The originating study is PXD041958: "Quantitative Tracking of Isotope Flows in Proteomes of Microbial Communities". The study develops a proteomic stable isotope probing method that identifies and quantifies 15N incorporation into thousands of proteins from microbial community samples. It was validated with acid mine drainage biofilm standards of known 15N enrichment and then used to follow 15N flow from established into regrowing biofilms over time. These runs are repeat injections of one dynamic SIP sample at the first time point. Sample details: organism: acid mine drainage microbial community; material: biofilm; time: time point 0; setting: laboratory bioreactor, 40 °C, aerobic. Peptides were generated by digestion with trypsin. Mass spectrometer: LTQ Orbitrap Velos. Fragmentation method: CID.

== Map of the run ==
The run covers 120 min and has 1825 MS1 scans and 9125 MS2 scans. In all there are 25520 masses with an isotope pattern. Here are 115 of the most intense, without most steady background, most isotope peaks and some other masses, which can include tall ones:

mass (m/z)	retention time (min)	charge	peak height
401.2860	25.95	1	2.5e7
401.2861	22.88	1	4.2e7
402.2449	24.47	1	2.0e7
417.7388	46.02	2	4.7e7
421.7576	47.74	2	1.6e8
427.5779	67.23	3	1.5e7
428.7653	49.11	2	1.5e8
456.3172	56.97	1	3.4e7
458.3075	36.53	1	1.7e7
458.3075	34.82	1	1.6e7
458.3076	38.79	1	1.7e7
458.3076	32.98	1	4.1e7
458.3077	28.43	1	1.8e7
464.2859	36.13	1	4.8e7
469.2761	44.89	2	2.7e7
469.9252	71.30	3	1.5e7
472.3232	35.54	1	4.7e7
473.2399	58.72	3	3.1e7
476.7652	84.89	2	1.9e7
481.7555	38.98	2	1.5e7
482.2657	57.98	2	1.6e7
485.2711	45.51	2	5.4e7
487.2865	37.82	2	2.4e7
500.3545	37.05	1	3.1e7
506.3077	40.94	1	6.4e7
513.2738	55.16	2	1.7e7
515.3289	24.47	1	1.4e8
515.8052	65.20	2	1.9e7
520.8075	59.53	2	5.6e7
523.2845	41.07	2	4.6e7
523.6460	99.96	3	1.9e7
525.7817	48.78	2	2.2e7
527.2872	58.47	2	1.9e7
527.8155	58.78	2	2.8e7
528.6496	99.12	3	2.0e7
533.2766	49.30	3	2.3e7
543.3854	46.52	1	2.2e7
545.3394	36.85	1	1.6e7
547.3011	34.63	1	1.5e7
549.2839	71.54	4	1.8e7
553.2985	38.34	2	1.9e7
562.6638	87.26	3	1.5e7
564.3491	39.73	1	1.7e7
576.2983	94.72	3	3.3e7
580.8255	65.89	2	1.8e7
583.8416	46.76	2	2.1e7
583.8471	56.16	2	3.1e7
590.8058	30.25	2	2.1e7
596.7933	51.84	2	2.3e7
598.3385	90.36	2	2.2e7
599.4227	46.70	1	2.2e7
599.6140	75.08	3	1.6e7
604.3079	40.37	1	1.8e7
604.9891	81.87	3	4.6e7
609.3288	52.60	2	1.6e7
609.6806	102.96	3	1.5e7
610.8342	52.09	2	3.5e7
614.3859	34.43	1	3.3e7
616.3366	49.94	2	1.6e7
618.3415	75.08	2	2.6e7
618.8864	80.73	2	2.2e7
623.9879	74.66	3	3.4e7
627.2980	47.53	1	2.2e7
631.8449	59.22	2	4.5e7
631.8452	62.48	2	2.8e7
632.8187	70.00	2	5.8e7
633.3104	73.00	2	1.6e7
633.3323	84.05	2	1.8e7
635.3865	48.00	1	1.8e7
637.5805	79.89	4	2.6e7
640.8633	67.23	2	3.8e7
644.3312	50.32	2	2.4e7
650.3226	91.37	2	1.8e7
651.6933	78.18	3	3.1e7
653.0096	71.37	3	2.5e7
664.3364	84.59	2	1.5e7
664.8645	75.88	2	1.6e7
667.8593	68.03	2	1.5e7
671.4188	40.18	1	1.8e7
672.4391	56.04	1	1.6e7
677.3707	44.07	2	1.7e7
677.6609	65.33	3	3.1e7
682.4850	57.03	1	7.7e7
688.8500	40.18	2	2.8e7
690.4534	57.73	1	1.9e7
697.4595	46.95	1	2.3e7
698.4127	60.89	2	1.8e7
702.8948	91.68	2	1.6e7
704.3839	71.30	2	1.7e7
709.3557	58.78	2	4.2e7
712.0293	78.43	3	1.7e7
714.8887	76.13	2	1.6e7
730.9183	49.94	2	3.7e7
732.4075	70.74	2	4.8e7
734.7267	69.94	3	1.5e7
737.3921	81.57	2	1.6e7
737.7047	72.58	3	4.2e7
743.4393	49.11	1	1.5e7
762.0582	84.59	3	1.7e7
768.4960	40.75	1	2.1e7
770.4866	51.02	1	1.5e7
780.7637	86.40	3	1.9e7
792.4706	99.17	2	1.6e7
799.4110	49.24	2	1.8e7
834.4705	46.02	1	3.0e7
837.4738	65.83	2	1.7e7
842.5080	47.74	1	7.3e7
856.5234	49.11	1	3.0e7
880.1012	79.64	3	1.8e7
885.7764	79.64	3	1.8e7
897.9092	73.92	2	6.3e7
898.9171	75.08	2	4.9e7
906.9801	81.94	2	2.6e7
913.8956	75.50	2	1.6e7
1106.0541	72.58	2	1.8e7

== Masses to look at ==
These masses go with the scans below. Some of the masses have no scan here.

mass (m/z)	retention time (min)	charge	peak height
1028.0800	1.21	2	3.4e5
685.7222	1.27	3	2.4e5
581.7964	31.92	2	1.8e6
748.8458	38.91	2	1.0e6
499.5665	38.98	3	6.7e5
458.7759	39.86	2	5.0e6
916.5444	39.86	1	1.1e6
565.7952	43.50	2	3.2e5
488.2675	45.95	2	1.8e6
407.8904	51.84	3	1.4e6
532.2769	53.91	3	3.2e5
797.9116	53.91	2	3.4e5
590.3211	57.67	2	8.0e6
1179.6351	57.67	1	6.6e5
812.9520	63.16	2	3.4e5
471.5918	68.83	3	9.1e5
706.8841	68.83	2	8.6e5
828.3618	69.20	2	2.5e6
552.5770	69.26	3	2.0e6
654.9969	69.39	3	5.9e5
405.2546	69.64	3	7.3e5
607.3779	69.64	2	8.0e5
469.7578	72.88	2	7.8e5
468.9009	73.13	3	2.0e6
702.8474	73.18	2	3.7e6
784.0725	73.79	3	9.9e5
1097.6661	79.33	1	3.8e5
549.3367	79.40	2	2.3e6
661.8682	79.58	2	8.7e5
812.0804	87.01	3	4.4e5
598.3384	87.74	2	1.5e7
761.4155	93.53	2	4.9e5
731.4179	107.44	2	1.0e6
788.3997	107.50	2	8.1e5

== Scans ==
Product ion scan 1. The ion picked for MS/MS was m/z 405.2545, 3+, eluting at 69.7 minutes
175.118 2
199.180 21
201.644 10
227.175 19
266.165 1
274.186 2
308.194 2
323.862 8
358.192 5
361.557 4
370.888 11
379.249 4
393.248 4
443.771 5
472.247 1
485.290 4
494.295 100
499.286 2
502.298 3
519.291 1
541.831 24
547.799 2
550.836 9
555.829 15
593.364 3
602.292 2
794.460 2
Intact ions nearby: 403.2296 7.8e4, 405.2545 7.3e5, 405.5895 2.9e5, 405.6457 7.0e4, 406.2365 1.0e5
Ranked matches: {"LLTEILEVKR": 0.99}
Assigned peaks: 175.118 y1, 199.180 a2, 201.644 y3²⁺, 227.175 b2, 266.165 y4²⁺, 379.249 y6²⁺, 443.771 y7²⁺, 485.290 y8-H2O²⁺, 494.295 y8²⁺, 541.831 y9-H2O²⁺, 550.836 y9²⁺, 794.460 b7-H2O

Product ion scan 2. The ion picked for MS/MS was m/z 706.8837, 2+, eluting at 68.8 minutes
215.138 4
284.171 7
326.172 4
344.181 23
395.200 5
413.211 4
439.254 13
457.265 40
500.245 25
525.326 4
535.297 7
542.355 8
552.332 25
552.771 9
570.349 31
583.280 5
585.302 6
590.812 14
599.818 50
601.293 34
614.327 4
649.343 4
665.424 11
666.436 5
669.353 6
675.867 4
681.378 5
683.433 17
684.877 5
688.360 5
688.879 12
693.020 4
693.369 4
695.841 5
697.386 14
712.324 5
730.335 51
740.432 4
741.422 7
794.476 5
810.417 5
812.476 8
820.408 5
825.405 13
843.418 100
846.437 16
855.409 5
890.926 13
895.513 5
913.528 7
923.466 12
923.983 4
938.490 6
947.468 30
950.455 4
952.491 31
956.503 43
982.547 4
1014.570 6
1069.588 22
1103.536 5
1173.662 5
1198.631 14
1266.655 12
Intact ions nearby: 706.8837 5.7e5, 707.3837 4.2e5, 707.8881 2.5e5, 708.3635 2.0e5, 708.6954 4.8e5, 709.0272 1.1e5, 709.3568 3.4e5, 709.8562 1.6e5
Ranked matches: {"TLELILETSEHK": 0.99}
Assigned peaks: 215.138 b2, 284.171 y2, 326.172 b3-H2O, 344.181 b3, 395.200 y3-H2O, 413.211 y3, 439.254 b4-H2O, 457.265 b4, 500.245 y4, 535.297 y9²⁺, 542.355 a5, 570.349 b5, 583.280 y5-H2O, 590.812 y10-H2O²⁺, 599.818 y10²⁺, 601.293 y5, 665.424 b6-H2O, 683.433 b6, 712.324 y6-H2O, 730.335 y6, 812.476 b7, 825.405 y7-H2O, 843.418 y7, 895.513 b8-H2O, 913.528 b8, 938.490 y8-H2O, 956.503 y8, 982.547 b9-H2O, 1069.588 y9, 1198.631 y10, 1266.655 b11

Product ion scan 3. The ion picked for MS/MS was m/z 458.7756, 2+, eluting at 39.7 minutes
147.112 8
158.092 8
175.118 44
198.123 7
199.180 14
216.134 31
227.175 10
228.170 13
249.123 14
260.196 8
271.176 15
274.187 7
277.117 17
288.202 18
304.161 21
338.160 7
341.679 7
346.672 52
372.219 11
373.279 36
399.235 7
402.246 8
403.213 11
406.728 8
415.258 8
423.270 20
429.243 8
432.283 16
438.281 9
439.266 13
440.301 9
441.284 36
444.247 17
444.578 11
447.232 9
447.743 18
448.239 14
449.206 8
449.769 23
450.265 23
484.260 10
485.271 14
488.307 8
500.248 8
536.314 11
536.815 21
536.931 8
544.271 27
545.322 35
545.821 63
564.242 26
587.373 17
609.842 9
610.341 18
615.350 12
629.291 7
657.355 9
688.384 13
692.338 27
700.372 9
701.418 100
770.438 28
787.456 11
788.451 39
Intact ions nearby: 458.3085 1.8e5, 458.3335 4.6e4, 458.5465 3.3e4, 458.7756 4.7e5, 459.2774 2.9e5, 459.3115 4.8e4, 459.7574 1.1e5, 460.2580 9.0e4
Ranked matches: {"SKNVDILK": 0.98}
Assigned peaks: 147.112 y1, 198.123 b2-H2O, 216.134 b2, 260.196 y2, 373.279 y3, 415.258 y7²⁺, 429.243 b4, 449.769 precursor-H2O²⁺, 450.265 precursor-NH3²⁺, 488.307 y4, 544.271 b5, 587.373 y5, 657.355 b6, 701.418 y6, 770.438 b7

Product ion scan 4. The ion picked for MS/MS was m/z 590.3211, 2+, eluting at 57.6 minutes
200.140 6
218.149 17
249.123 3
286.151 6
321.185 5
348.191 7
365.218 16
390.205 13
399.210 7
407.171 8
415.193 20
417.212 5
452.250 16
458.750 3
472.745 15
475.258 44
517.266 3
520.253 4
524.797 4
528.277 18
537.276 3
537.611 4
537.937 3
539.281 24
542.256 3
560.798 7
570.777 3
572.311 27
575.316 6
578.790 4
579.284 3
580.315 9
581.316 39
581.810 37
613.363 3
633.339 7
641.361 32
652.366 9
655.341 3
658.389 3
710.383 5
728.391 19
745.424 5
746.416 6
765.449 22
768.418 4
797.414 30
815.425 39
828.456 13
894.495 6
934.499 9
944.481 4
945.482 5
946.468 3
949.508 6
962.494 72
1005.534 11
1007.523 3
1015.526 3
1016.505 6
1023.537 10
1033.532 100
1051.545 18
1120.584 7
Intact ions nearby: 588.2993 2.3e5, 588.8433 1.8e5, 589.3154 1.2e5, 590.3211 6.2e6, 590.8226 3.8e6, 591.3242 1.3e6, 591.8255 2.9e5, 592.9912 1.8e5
Ranked matches: {"REEILSSFAK": 0.99}
Assigned peaks: 200.140 y2-H2O, 218.149 y2, 286.151 b2, 321.185 b5²⁺, 348.191 y3-NH3, 365.218 y3, 399.210 b7-H2O²⁺, 415.193 b3, 452.250 y4, 472.745 b8-H2O²⁺, 517.266 b9²⁺, 528.277 b4, 539.281 y5, 581.316 precursor-H2O²⁺, 581.810 precursor-NH3²⁺, 613.363 a5, 641.361 b5, 652.366 y6, 710.383 b6-H2O, 728.391 b6, 765.449 y7, 797.414 b7-H2O, 815.425 b7, 894.495 y8, 934.499 a8, 944.481 b8-H2O, 945.482 b8-H2O isotope, 962.494 b8, 1005.534 a9, 1015.526 b9-H2O, 1016.505 b9-NH3, 1023.537 y9, 1033.532 b9

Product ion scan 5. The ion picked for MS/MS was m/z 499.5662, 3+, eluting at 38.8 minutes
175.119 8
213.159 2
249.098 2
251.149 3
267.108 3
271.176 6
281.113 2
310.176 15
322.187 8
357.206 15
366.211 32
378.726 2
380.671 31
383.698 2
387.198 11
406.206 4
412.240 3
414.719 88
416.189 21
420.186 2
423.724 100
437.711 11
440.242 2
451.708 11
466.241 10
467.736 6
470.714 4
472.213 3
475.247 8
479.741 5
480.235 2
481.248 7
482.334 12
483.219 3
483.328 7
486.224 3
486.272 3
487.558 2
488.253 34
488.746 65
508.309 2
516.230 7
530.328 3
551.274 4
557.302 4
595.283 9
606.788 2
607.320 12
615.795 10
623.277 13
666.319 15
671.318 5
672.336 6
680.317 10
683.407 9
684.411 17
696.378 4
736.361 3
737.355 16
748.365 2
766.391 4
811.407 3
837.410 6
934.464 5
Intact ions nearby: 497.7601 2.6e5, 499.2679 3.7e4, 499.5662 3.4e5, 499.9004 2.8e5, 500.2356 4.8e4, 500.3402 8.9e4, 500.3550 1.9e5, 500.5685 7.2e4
Ranked matches: {"HEQ[Deamidated]GAVHAAEGYAR": 0.98}
Assigned peaks: 175.119 y1, 249.098 b2-H2O, 267.108 b2, 380.671 b7²⁺, 416.189 b8²⁺, 437.711 y8²⁺, 451.708 b9²⁺, 466.241 y4, 516.230 b10²⁺, 551.274 y11²⁺, 595.283 y5, 606.788 y12-H2O²⁺, 615.795 y12²⁺, 623.277 b6, 666.319 y6, 671.318 y13-H2O²⁺, 680.317 y13²⁺, 737.355 y7

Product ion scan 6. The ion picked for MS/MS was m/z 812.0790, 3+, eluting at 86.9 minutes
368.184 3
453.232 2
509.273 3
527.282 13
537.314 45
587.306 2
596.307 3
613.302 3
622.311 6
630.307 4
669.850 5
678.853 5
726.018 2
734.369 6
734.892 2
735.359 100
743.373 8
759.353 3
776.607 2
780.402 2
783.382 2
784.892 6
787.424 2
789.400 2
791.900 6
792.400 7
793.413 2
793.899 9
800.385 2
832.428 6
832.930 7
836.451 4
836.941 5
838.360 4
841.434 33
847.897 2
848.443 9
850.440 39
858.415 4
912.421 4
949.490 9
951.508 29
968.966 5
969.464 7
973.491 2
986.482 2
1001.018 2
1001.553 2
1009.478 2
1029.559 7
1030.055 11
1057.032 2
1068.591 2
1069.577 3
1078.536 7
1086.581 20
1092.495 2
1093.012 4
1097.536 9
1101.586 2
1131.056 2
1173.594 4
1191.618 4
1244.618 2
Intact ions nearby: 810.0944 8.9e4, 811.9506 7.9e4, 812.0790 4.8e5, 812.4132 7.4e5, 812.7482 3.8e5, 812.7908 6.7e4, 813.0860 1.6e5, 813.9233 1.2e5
Ranked matches: {"GKEDTVEVQGTVLETLPNAMFR": 0.99}
Assigned peaks: 368.184 y6²⁺, 453.232 y3, 587.306 y10-H2O²⁺, 596.307 y10²⁺, 613.302 b12-H2O²⁺, 622.311 b12²⁺, 630.307 b6, 669.850 b13-H2O²⁺, 678.853 b13²⁺, 734.369 b14-H2O²⁺, 735.359 y6, 743.373 b14²⁺, 759.353 b7, 780.402 y14-NH3²⁺, 784.892 b15-H2O²⁺, 793.899 b15²⁺, 841.434 b16-H2O²⁺, 848.443 y7, 850.440 b16²⁺, 858.415 b8, 949.490 y8, 986.482 b9, 1057.032 b20²⁺, 1078.536 y9, 1173.594 y10-H2O, 1191.618 y10

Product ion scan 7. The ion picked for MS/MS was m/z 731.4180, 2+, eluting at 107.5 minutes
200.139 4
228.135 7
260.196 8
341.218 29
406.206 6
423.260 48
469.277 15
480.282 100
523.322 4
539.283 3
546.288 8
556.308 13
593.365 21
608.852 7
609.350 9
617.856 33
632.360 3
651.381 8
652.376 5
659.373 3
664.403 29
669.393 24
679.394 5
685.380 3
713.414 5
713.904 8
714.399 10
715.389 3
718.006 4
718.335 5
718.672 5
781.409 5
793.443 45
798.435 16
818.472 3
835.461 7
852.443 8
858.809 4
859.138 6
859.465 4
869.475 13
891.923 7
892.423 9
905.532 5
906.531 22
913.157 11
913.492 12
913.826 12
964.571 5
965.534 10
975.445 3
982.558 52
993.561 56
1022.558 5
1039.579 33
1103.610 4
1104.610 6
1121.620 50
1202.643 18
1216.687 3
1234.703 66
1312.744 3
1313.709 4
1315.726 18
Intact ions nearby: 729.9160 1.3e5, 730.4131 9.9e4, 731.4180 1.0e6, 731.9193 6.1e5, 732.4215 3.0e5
Ranked matches: {"NILQSLEALGYLK": 0.99}
Assigned peaks: 200.139 a2, 228.135 b2, 260.196 y2, 341.218 b3, 423.260 y3, 469.277 b4, 480.282 y4, 539.283 b5-NH3, 556.308 b5, 593.365 y5, 608.852 y11-H2O²⁺, 609.350 y11-H2O²⁺ isotope, 617.856 y11²⁺, 651.381 b6-H2O, 664.403 y6, 669.393 b6, 781.409 b7-NH3, 793.443 y7, 798.435 b7, 852.443 b8-NH3, 869.475 b8, 906.531 y8, 965.534 b9-NH3, 982.558 b9, 993.561 y9, 1022.558 b10-NH3, 1039.579 b10, 1103.610 y10-H2O, 1121.620 y10, 1202.643 b11, 1216.687 y11-H2O, 1234.703 y11, 1315.726 b12

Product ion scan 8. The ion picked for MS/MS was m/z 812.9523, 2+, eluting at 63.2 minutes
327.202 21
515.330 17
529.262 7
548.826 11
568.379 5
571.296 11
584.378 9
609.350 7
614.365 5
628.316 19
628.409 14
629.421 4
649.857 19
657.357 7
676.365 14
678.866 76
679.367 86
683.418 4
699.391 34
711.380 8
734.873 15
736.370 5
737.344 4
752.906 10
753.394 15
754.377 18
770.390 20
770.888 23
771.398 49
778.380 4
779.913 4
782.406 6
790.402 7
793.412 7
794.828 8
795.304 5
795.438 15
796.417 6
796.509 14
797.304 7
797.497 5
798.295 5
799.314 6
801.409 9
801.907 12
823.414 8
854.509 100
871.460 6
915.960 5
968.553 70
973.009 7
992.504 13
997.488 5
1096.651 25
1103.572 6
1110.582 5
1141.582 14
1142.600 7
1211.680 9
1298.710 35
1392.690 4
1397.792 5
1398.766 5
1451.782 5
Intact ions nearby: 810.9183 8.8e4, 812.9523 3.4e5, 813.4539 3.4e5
Ranked matches: {"NLVSN[Deamidated]KNPEINIIR": 0.99}
Assigned peaks: 327.202 b3, 515.330 y4, 529.262 b5, 548.826 y9²⁺, 628.409 y5, 649.857 y11²⁺, 657.357 b6, 699.391 y12²⁺, 753.394 b7-H2O, 754.377 b7-NH3, 771.398 b7, 854.509 y7, 968.553 y8, 997.488 b9, 1096.651 y9, 1110.582 b10, 1211.680 y10, 1298.710 y11, 1397.792 y12

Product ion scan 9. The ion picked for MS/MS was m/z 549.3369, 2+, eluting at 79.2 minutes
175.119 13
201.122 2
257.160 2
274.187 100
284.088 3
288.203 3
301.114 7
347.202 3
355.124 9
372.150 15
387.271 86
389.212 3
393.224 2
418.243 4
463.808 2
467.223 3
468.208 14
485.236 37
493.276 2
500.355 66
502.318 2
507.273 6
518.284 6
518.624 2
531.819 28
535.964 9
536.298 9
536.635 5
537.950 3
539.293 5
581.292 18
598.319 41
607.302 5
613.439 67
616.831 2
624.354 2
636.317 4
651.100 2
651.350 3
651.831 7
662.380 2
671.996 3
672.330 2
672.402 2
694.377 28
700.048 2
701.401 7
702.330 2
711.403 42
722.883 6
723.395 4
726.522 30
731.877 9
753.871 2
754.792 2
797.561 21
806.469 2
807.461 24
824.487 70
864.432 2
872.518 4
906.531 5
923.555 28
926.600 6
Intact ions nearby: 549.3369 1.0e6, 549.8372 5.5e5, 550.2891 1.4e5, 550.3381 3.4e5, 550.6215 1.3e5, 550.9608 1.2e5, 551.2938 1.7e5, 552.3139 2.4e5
Ranked matches: {"GNEALLILVR": 0.99}
Assigned peaks: 175.119 y1, 257.160 y2-NH3, 274.187 y2, 284.088 b3-NH3, 301.114 b3, 355.124 b4-NH3, 372.150 b4, 387.271 y3, 463.808 y8²⁺, 467.223 b5-H2O, 468.208 b5-NH3, 485.236 b5, 500.355 y4, 581.292 b6-NH3, 598.319 b6, 613.439 y5, 694.377 b7-NH3, 711.403 b7, 726.522 y6, 797.561 y7, 806.469 b8-H2O, 807.461 b8-NH3, 824.487 b8, 906.531 b9-NH3, 923.555 b9, 926.600 y8

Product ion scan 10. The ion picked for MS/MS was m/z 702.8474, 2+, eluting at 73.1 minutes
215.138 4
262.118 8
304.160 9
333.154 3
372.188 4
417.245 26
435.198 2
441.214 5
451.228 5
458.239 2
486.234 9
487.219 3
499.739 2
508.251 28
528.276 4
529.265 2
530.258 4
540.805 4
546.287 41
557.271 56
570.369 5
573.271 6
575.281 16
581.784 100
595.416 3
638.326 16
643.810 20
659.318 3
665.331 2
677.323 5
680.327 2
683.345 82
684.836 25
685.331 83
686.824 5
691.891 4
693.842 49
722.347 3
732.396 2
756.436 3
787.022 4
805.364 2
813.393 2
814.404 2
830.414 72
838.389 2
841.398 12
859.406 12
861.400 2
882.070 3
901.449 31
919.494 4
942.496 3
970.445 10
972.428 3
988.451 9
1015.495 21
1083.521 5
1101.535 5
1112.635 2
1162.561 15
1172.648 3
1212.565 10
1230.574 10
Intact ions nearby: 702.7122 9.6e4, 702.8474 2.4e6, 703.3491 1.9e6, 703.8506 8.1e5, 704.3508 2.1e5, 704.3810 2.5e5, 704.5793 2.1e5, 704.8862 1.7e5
Ranked matches: {"EIFNAFHELER": 0.99}
Assigned peaks: 215.138 a2, 262.118 internal FN, 304.160 y2, 333.154 internal FNA, 372.188 b3-H2O, 417.245 y3, 451.228 y7²⁺, 486.234 b4-H2O, 487.219 b4-NH3, 499.739 y8-NH3²⁺, 508.251 y8²⁺, 528.276 y4-H2O, 529.265 y4-NH3, 546.287 y4, 557.271 b5-H2O, 573.271 y9-NH3²⁺, 575.281 b5, 581.784 y9²⁺, 638.326 y10²⁺, 665.331 y5-H2O, 683.345 y5, 693.842 precursor-H2O²⁺, 722.347 b6, 813.393 y6-NH3, 830.414 y6, 841.398 b7-H2O, 859.406 b7, 901.449 y7, 970.445 b8-H2O, 988.451 b8, 1015.495 y8, 1083.521 b9-H2O, 1101.535 b9, 1162.561 y9, 1212.565 b10-H2O, 1230.574 b10

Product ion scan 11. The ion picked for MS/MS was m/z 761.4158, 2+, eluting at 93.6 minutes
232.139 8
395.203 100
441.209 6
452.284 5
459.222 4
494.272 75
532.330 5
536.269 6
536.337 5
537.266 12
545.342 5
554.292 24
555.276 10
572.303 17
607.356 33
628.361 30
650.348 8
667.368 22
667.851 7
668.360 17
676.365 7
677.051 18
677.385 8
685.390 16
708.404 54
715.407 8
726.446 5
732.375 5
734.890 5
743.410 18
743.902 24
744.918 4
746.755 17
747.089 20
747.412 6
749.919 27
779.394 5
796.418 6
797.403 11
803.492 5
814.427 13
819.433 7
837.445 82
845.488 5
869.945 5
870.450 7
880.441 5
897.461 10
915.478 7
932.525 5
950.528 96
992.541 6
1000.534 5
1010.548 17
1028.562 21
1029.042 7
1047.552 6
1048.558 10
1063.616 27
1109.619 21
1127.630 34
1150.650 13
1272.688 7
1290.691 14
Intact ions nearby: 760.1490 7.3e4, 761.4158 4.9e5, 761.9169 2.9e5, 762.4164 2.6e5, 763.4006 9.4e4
Ranked matches: {"LGSNSLLETLVYGR": 0.98}
Assigned peaks: 232.139 y2, 395.203 y3, 441.209 b5-H2O, 459.222 b5, 494.272 y4, 554.292 b6-H2O, 555.276 b6-NH3, 572.303 b6, 607.356 y5, 667.851 y12-NH3²⁺, 668.360 b7-NH3, 676.365 y12²⁺, 685.390 b7, 708.404 y6, 796.418 b8-H2O, 797.403 b8-NH3, 814.427 b8, 819.433 y7-H2O, 837.445 y7, 897.461 b9-H2O, 915.478 b9, 932.525 y8-H2O, 950.528 y8, 1010.548 b10-H2O, 1028.562 b10, 1063.616 y9, 1109.619 b11-H2O, 1127.630 b11, 1150.650 y10, 1272.688 b12-H2O, 1290.691 b12

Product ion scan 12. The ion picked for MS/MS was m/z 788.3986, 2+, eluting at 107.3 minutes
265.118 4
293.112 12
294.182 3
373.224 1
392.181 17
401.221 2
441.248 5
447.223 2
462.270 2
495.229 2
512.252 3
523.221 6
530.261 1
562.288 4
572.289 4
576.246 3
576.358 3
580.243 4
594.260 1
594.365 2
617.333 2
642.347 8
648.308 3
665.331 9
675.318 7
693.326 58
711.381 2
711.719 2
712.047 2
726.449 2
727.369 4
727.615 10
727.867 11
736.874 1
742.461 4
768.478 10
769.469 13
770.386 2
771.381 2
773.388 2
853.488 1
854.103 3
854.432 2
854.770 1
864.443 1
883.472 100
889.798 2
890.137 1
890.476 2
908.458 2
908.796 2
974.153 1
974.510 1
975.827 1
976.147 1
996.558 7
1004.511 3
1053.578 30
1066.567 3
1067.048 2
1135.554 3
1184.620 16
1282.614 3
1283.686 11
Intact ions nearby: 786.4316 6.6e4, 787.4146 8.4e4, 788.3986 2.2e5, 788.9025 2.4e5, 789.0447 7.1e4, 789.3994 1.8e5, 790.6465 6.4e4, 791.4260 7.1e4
Ranked matches: {"YQ[Deamidated]VMGIPTLMFFK": 0.98}
Assigned peaks: 265.118 a2, 293.112 b2, 294.182 y2, 392.181 b3, 401.221 internal VMGI, 441.248 y3, 495.229 a4, 523.221 b4, 572.289 y4, 580.243 b5, 642.347 y11²⁺, 665.331 a6, 675.318 b6-H2O, 693.326 b6, 883.472 y7, 996.558 y8, 1004.511 b9, 1053.578 y9, 1135.554 b10, 1184.620 y10, 1282.614 b11, 1283.686 y11

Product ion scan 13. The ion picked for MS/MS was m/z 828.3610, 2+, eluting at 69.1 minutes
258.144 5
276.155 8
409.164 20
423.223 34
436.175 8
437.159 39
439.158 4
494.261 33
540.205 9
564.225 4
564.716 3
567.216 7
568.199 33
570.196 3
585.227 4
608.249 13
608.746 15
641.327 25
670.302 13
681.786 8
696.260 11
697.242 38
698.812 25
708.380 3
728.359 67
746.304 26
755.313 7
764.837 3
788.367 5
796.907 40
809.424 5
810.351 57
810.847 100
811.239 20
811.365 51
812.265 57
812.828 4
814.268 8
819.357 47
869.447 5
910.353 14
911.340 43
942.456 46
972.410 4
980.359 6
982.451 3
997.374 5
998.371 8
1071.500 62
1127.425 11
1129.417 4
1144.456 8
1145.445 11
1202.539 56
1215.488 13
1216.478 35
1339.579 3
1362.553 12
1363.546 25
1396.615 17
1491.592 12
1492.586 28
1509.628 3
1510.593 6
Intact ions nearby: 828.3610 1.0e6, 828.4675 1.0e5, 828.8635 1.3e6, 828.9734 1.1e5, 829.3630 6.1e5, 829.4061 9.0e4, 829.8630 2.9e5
Ranked matches: {"QMGHMEDVSFAFEK": 0.99}
Assigned peaks: 258.144 y2-H2O, 276.155 y2, 423.223 y3, 436.175 b4-H2O, 437.159 b4-NH3, 494.261 y4, 567.216 b5-H2O, 568.199 b5-NH3, 585.227 b5, 608.249 b11-H2O²⁺, 608.746 b11-NH3²⁺, 641.327 y5, 670.302 y11²⁺, 681.786 b12-H2O²⁺, 696.260 b6-H2O, 697.242 b6-NH3, 698.812 y12²⁺, 728.359 y6, 746.304 b13-H2O²⁺, 755.313 b13²⁺, 809.424 y7-H2O, 812.265 b7-NH3, 819.357 precursor-H2O²⁺, 910.353 b8-H2O, 911.340 b8-NH3, 942.456 y8, 998.371 b9-NH3, 1071.500 y9, 1144.456 b10-H2O, 1145.445 b10-NH3, 1202.539 y10, 1215.488 b11-H2O, 1216.478 b11-NH3, 1362.553 b12-H2O, 1363.546 b12-NH3, 1396.615 y12, 1491.592 b13-H2O, 1492.586 b13-NH3

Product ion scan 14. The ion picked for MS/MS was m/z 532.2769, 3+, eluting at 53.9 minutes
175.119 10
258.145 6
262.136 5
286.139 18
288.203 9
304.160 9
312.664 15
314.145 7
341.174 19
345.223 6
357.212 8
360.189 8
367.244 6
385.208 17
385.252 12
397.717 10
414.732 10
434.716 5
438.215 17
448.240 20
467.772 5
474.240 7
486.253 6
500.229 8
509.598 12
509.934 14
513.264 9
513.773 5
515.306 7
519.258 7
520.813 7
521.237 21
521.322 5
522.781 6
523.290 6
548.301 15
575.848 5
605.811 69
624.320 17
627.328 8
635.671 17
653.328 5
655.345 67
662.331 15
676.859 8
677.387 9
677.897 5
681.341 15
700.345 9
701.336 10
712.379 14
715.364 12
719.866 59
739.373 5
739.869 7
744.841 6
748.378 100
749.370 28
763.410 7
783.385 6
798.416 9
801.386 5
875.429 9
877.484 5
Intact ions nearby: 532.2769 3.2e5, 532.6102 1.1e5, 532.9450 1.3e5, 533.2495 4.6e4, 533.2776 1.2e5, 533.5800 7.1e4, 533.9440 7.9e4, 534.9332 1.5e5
Ranked matches: {"VGEVDSITLGPSGHAR": 0.99}
Assigned peaks: 175.119 y1, 258.145 a3, 286.139 b3, 312.664 y6²⁺, 341.174 y7²⁺, 357.212 a4, 385.208 b4, 397.717 y8²⁺, 448.240 y9²⁺, 500.229 b5, 548.301 y11²⁺, 605.811 y12²⁺, 624.320 y6, 655.345 y13²⁺, 681.341 y7, 700.345 b7, 719.866 y14²⁺, 739.373 y15-H2O²⁺, 739.869 y15-NH3²⁺, 748.378 y15²⁺, 783.385 b8-H2O

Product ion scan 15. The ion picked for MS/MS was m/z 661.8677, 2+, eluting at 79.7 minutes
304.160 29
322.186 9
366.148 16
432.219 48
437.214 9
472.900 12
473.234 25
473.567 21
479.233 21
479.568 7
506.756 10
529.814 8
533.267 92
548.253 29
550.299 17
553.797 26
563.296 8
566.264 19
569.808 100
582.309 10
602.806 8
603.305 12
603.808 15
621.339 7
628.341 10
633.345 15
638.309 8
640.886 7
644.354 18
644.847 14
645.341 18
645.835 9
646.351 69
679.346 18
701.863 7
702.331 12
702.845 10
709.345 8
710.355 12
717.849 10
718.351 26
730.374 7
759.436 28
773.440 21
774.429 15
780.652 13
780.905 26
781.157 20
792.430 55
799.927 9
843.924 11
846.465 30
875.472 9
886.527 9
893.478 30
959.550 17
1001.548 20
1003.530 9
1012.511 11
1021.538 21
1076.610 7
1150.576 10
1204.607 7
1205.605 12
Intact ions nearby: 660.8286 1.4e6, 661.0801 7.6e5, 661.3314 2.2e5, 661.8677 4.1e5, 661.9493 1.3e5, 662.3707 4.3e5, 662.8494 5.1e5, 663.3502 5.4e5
Ranked matches: {"ALHN[Deamidated]IAEALLEK": 0.70}
Assigned peaks: 322.186 b3, 437.214 b4, 533.267 b5-NH3, 550.299 b5, 569.808 y10²⁺, 621.339 b6, 773.440 y7, 886.527 y8, 1001.548 y9

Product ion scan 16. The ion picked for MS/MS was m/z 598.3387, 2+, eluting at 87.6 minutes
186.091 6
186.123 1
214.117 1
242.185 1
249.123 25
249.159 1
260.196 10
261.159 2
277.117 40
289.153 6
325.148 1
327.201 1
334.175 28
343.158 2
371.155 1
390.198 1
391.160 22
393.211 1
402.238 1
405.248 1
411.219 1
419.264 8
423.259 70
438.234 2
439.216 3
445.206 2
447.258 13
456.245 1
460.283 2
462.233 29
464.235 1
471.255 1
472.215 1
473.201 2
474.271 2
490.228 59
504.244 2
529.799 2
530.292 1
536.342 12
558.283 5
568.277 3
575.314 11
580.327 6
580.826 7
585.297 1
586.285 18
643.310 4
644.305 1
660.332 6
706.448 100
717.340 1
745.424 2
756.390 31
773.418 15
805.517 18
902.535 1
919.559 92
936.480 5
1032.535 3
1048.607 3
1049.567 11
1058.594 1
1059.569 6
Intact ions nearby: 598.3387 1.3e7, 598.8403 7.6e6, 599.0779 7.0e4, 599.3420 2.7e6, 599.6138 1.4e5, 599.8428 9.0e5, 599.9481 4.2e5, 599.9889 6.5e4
Ranked matches: unknown

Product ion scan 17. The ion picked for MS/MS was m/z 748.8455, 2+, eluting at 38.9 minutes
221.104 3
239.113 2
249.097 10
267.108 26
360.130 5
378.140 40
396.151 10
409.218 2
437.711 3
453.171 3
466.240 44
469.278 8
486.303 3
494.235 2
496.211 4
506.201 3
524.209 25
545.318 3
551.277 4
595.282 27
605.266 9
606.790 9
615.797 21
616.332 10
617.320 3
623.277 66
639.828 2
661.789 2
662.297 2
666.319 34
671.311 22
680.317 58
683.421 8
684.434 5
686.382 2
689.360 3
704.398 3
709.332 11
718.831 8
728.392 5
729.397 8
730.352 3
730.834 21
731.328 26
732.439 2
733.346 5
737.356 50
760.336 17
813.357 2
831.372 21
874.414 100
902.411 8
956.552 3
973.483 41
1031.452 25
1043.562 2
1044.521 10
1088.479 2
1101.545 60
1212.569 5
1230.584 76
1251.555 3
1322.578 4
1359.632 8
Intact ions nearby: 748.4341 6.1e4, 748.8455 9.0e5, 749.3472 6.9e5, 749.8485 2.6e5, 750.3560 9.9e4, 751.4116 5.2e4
Same neutral mass as scan 5, at another charge and at about the same time. The peaks in common include scan 5's y4, y5, y6, y7, y8²⁺, y11²⁺, y12²⁺ and y13²⁺.
Ranked matches: {"HEQ[Deamidated]GAVHAAEGYAR": 0.99}
Assigned peaks: 239.113 a2, 249.097 b2-H2O, 267.108 b2, 378.140 b3-H2O, 396.151 b3, 409.218 y3, 437.711 y8²⁺, 453.171 b4, 466.240 y4, 496.211 a5, 506.201 b5-H2O, 524.209 b5, 551.277 y11²⁺, 595.282 y5, 605.266 b6-H2O, 606.790 y12-H2O²⁺, 615.797 y12²⁺, 623.277 b6, 661.789 b13²⁺, 666.319 y6, 671.311 y13-H2O²⁺, 680.317 y13²⁺, 737.356 y7, 760.336 b7, 813.357 b8-H2O, 831.372 b8, 874.414 y8, 902.411 b9, 973.483 y9, 1031.452 b10, 1044.521 y10, 1088.479 b11, 1101.545 y11, 1212.569 y12-H2O, 1230.584 y12, 1322.578 b13, 1359.632 y13

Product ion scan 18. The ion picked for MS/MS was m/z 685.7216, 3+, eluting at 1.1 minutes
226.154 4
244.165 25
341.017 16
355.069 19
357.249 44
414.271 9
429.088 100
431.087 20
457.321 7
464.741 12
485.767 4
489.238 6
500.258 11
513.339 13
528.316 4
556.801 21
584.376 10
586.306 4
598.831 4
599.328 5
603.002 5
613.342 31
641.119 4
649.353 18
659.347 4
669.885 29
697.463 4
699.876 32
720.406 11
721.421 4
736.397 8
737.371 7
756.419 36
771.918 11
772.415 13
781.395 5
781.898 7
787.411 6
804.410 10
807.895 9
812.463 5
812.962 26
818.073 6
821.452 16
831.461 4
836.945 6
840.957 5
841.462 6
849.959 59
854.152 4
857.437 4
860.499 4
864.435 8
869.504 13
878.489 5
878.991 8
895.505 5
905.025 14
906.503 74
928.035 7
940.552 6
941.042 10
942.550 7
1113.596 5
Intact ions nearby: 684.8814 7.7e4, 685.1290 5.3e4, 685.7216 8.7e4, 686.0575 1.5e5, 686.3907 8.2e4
Ranked matches: {"VTVFDQ[Deamidated]LPVIGGMLAVGIPK": 0.95}
Assigned peaks: 226.154 y2-H2O, 244.165 y2, 357.249 y3, 414.271 y4, 513.339 y5, 528.316 y11²⁺, 584.376 y6, 697.463 y7, 804.410 b7, 878.489 y17²⁺, 878.991 y17²⁺ isotope, 942.550 y10

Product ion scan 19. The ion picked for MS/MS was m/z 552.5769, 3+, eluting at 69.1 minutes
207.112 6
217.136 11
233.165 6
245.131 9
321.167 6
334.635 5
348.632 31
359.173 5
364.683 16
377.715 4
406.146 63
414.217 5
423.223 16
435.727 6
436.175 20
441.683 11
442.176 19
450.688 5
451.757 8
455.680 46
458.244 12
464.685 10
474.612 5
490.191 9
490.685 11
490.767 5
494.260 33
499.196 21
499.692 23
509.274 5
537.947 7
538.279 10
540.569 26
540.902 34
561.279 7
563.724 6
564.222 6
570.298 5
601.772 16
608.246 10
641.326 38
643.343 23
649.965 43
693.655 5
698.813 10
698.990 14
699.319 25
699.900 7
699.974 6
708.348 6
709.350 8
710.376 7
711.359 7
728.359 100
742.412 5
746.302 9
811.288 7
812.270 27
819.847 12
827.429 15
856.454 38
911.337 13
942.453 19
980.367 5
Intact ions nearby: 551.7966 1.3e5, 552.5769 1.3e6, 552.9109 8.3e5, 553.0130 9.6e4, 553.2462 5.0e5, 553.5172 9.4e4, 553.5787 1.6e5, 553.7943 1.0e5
Same neutral mass as scan 13, at another charge and at about the same time. Recurring here: that scan's y3, y4, y5, y6, y8 and y12²⁺.
Ranked matches: {"QMGHMEDVSFAFEK": 0.99}
Assigned peaks: 321.167 y5²⁺, 348.632 b6-H2O²⁺, 364.683 y6²⁺, 406.146 b7-H2O²⁺, 414.217 y7²⁺, 423.223 y3, 436.175 b4-H2O, 455.680 b8-H2O²⁺, 464.685 b8²⁺, 494.260 y4, 499.196 b9-H2O²⁺, 499.692 b9-NH3²⁺, 601.772 y10²⁺, 608.246 b11-H2O²⁺, 641.326 y5, 698.813 y12²⁺, 728.359 y6, 746.302 b13-H2O²⁺, 811.288 b7-H2O, 812.270 b7-NH3, 827.429 y7, 911.337 b8-NH3, 942.453 y8

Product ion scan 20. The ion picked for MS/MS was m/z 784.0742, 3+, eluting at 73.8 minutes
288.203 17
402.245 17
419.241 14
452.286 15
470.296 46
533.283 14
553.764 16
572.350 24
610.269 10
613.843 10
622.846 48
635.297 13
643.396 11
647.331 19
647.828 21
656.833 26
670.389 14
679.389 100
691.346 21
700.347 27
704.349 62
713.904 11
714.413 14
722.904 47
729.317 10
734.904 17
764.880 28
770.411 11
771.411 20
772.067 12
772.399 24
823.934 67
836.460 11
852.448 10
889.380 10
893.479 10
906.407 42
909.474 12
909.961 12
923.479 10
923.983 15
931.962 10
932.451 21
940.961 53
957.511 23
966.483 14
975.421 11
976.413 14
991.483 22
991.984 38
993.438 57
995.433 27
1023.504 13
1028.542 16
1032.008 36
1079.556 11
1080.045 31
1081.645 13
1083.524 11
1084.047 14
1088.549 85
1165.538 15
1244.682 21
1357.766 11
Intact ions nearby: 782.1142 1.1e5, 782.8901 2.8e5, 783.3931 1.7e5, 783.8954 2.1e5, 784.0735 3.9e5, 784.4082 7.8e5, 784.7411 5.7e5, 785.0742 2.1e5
Ranked matches: {"ALALTPDGKTLYISDSGNNMIR": 0.99}
Assigned peaks: 288.203 y2, 419.241 y3, 452.286 b5-H2O, 470.296 b5, 533.283 y4, 553.764 y10²⁺, 613.843 b12-H2O²⁺, 622.846 b12²⁺, 635.297 y11²⁺, 647.331 y5, 670.389 b13-H2O²⁺, 679.389 b13²⁺, 704.349 y6, 713.904 b14-H2O²⁺, 722.904 b14²⁺, 771.411 b15-H2O²⁺, 823.934 b16²⁺, 852.448 b17²⁺, 889.380 y8-NH3, 906.407 y8, 931.962 y17-H2O²⁺, 932.451 y17-NH3²⁺, 940.961 y17²⁺, 966.483 b19²⁺, 975.421 y9-H2O, 976.413 y9-NH3, 991.483 y18²⁺, 991.984 y18²⁺ isotope, 993.438 y9, 1032.008 b20²⁺, 1080.045 b21-NH3²⁺, 1088.549 b21²⁺, 1244.682 b12, 1357.766 b13

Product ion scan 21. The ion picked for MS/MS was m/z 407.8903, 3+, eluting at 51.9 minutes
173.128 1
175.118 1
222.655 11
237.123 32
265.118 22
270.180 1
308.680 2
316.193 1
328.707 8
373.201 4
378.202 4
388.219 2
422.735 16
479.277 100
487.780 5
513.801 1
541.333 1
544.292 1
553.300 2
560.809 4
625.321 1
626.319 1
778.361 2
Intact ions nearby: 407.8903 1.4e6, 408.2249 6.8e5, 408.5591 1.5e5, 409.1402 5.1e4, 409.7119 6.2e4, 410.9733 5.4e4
Ranked matches: {"TYLVEGDLRR": 0.99}
Assigned peaks: 175.118 y1, 222.655 y3²⁺, 237.123 a2, 265.118 b2, 308.680 y5²⁺, 373.201 y6²⁺, 378.202 b3, 422.735 y7²⁺, 479.277 y8²⁺, 560.809 y9²⁺, 778.361 b7

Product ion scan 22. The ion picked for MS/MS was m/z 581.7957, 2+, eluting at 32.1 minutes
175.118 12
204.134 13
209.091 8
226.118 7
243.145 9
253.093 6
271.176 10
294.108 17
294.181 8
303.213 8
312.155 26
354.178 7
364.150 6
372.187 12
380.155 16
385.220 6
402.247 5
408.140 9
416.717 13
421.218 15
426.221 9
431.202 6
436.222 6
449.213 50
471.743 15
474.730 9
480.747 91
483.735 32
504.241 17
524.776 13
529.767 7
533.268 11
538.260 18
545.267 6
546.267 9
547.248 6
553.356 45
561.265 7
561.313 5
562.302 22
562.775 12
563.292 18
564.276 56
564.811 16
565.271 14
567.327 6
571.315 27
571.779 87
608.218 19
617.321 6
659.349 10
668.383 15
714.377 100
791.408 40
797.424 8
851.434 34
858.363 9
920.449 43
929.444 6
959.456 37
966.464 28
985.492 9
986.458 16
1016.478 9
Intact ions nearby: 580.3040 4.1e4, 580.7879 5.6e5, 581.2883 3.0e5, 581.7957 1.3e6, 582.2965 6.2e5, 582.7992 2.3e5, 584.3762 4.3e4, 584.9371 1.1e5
Ranked matches: {"NKEGANIAMSK": 0.90}
Assigned peaks: 226.118 b2-NH3, 243.145 b2, 354.178 b3-H2O, 372.187 b3, 436.222 y4, 524.776 y10²⁺, 791.408 y8, 920.449 y9, 929.444 b9, 1016.478 b10

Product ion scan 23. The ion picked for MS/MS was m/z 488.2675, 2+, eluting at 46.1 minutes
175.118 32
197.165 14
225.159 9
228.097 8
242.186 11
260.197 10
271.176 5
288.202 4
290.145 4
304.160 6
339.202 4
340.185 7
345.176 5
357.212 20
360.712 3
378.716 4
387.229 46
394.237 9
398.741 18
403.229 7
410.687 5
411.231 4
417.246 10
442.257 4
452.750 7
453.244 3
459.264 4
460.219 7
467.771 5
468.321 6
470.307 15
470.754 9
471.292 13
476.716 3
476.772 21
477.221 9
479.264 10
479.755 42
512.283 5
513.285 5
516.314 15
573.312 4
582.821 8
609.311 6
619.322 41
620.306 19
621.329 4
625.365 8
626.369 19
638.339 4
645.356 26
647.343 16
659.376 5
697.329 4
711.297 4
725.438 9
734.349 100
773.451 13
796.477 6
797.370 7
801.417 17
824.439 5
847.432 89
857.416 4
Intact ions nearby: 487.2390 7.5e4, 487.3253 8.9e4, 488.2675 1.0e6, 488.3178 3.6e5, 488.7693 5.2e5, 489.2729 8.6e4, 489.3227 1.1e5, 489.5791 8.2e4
Ranked matches: {"KIDMALER": 0.80}
Assigned peaks: 175.118 y1, 225.159 b2-NH3, 242.186 b2, 304.160 y2, 339.202 b3-H2O, 340.185 b3-NH3, 357.212 b3, 417.246 y3, 479.264 precursor-H2O²⁺, 479.755 precursor-NH3²⁺, 619.322 y5, 734.349 y6, 801.417 b7, 847.432 y7

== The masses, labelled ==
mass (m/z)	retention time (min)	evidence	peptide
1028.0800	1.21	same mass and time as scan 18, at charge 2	VTVFDQ[Deamidated]LPVIGGMLAVGIPK
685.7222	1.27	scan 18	VTVFDQ[Deamidated]LPVIGGMLAVGIPK
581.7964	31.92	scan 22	NKEGANIAMSK
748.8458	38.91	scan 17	HEQ[Deamidated]GAVHAAEGYAR
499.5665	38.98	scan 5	HEQ[Deamidated]GAVHAAEGYAR
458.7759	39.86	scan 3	SKNVDILK
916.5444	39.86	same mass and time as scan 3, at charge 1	SKNVDILK
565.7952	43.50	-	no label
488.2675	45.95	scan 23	KIDMALER (uncertain)
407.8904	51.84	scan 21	TYLVEGDLRR
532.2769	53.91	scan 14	VGEVDSITLGPSGHAR
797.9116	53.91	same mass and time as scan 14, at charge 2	VGEVDSITLGPSGHAR
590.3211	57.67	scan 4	REEILSSFAK
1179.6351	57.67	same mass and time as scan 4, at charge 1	REEILSSFAK
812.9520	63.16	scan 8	NLVSN[Deamidated]KNPEINIIR
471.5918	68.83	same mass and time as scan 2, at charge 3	TLELILETSEHK
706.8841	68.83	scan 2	TLELILETSEHK
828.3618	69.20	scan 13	QMGHMEDVSFAFEK
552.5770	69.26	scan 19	QMGHMEDVSFAFEK
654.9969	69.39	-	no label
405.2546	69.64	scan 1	LLTEILEVKR
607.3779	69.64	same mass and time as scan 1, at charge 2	LLTEILEVKR
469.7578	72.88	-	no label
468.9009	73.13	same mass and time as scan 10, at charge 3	EIFNAFHELER
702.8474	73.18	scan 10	EIFNAFHELER
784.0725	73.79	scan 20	ALALTPDGKTLYISDSGNNMIR
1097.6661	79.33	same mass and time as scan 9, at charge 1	GNEALLILVR
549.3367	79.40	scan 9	GNEALLILVR
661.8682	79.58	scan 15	ALHN[Deamidated]IAEALLEK (uncertain)
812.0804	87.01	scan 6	GKEDTVEVQGTVLETLPNAMFR
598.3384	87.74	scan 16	no label
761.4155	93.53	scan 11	LGSNSLLETLVYGR
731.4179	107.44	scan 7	NILQSLEALGYLK
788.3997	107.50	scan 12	YQ[Deamidated]VMGIPTLMFFK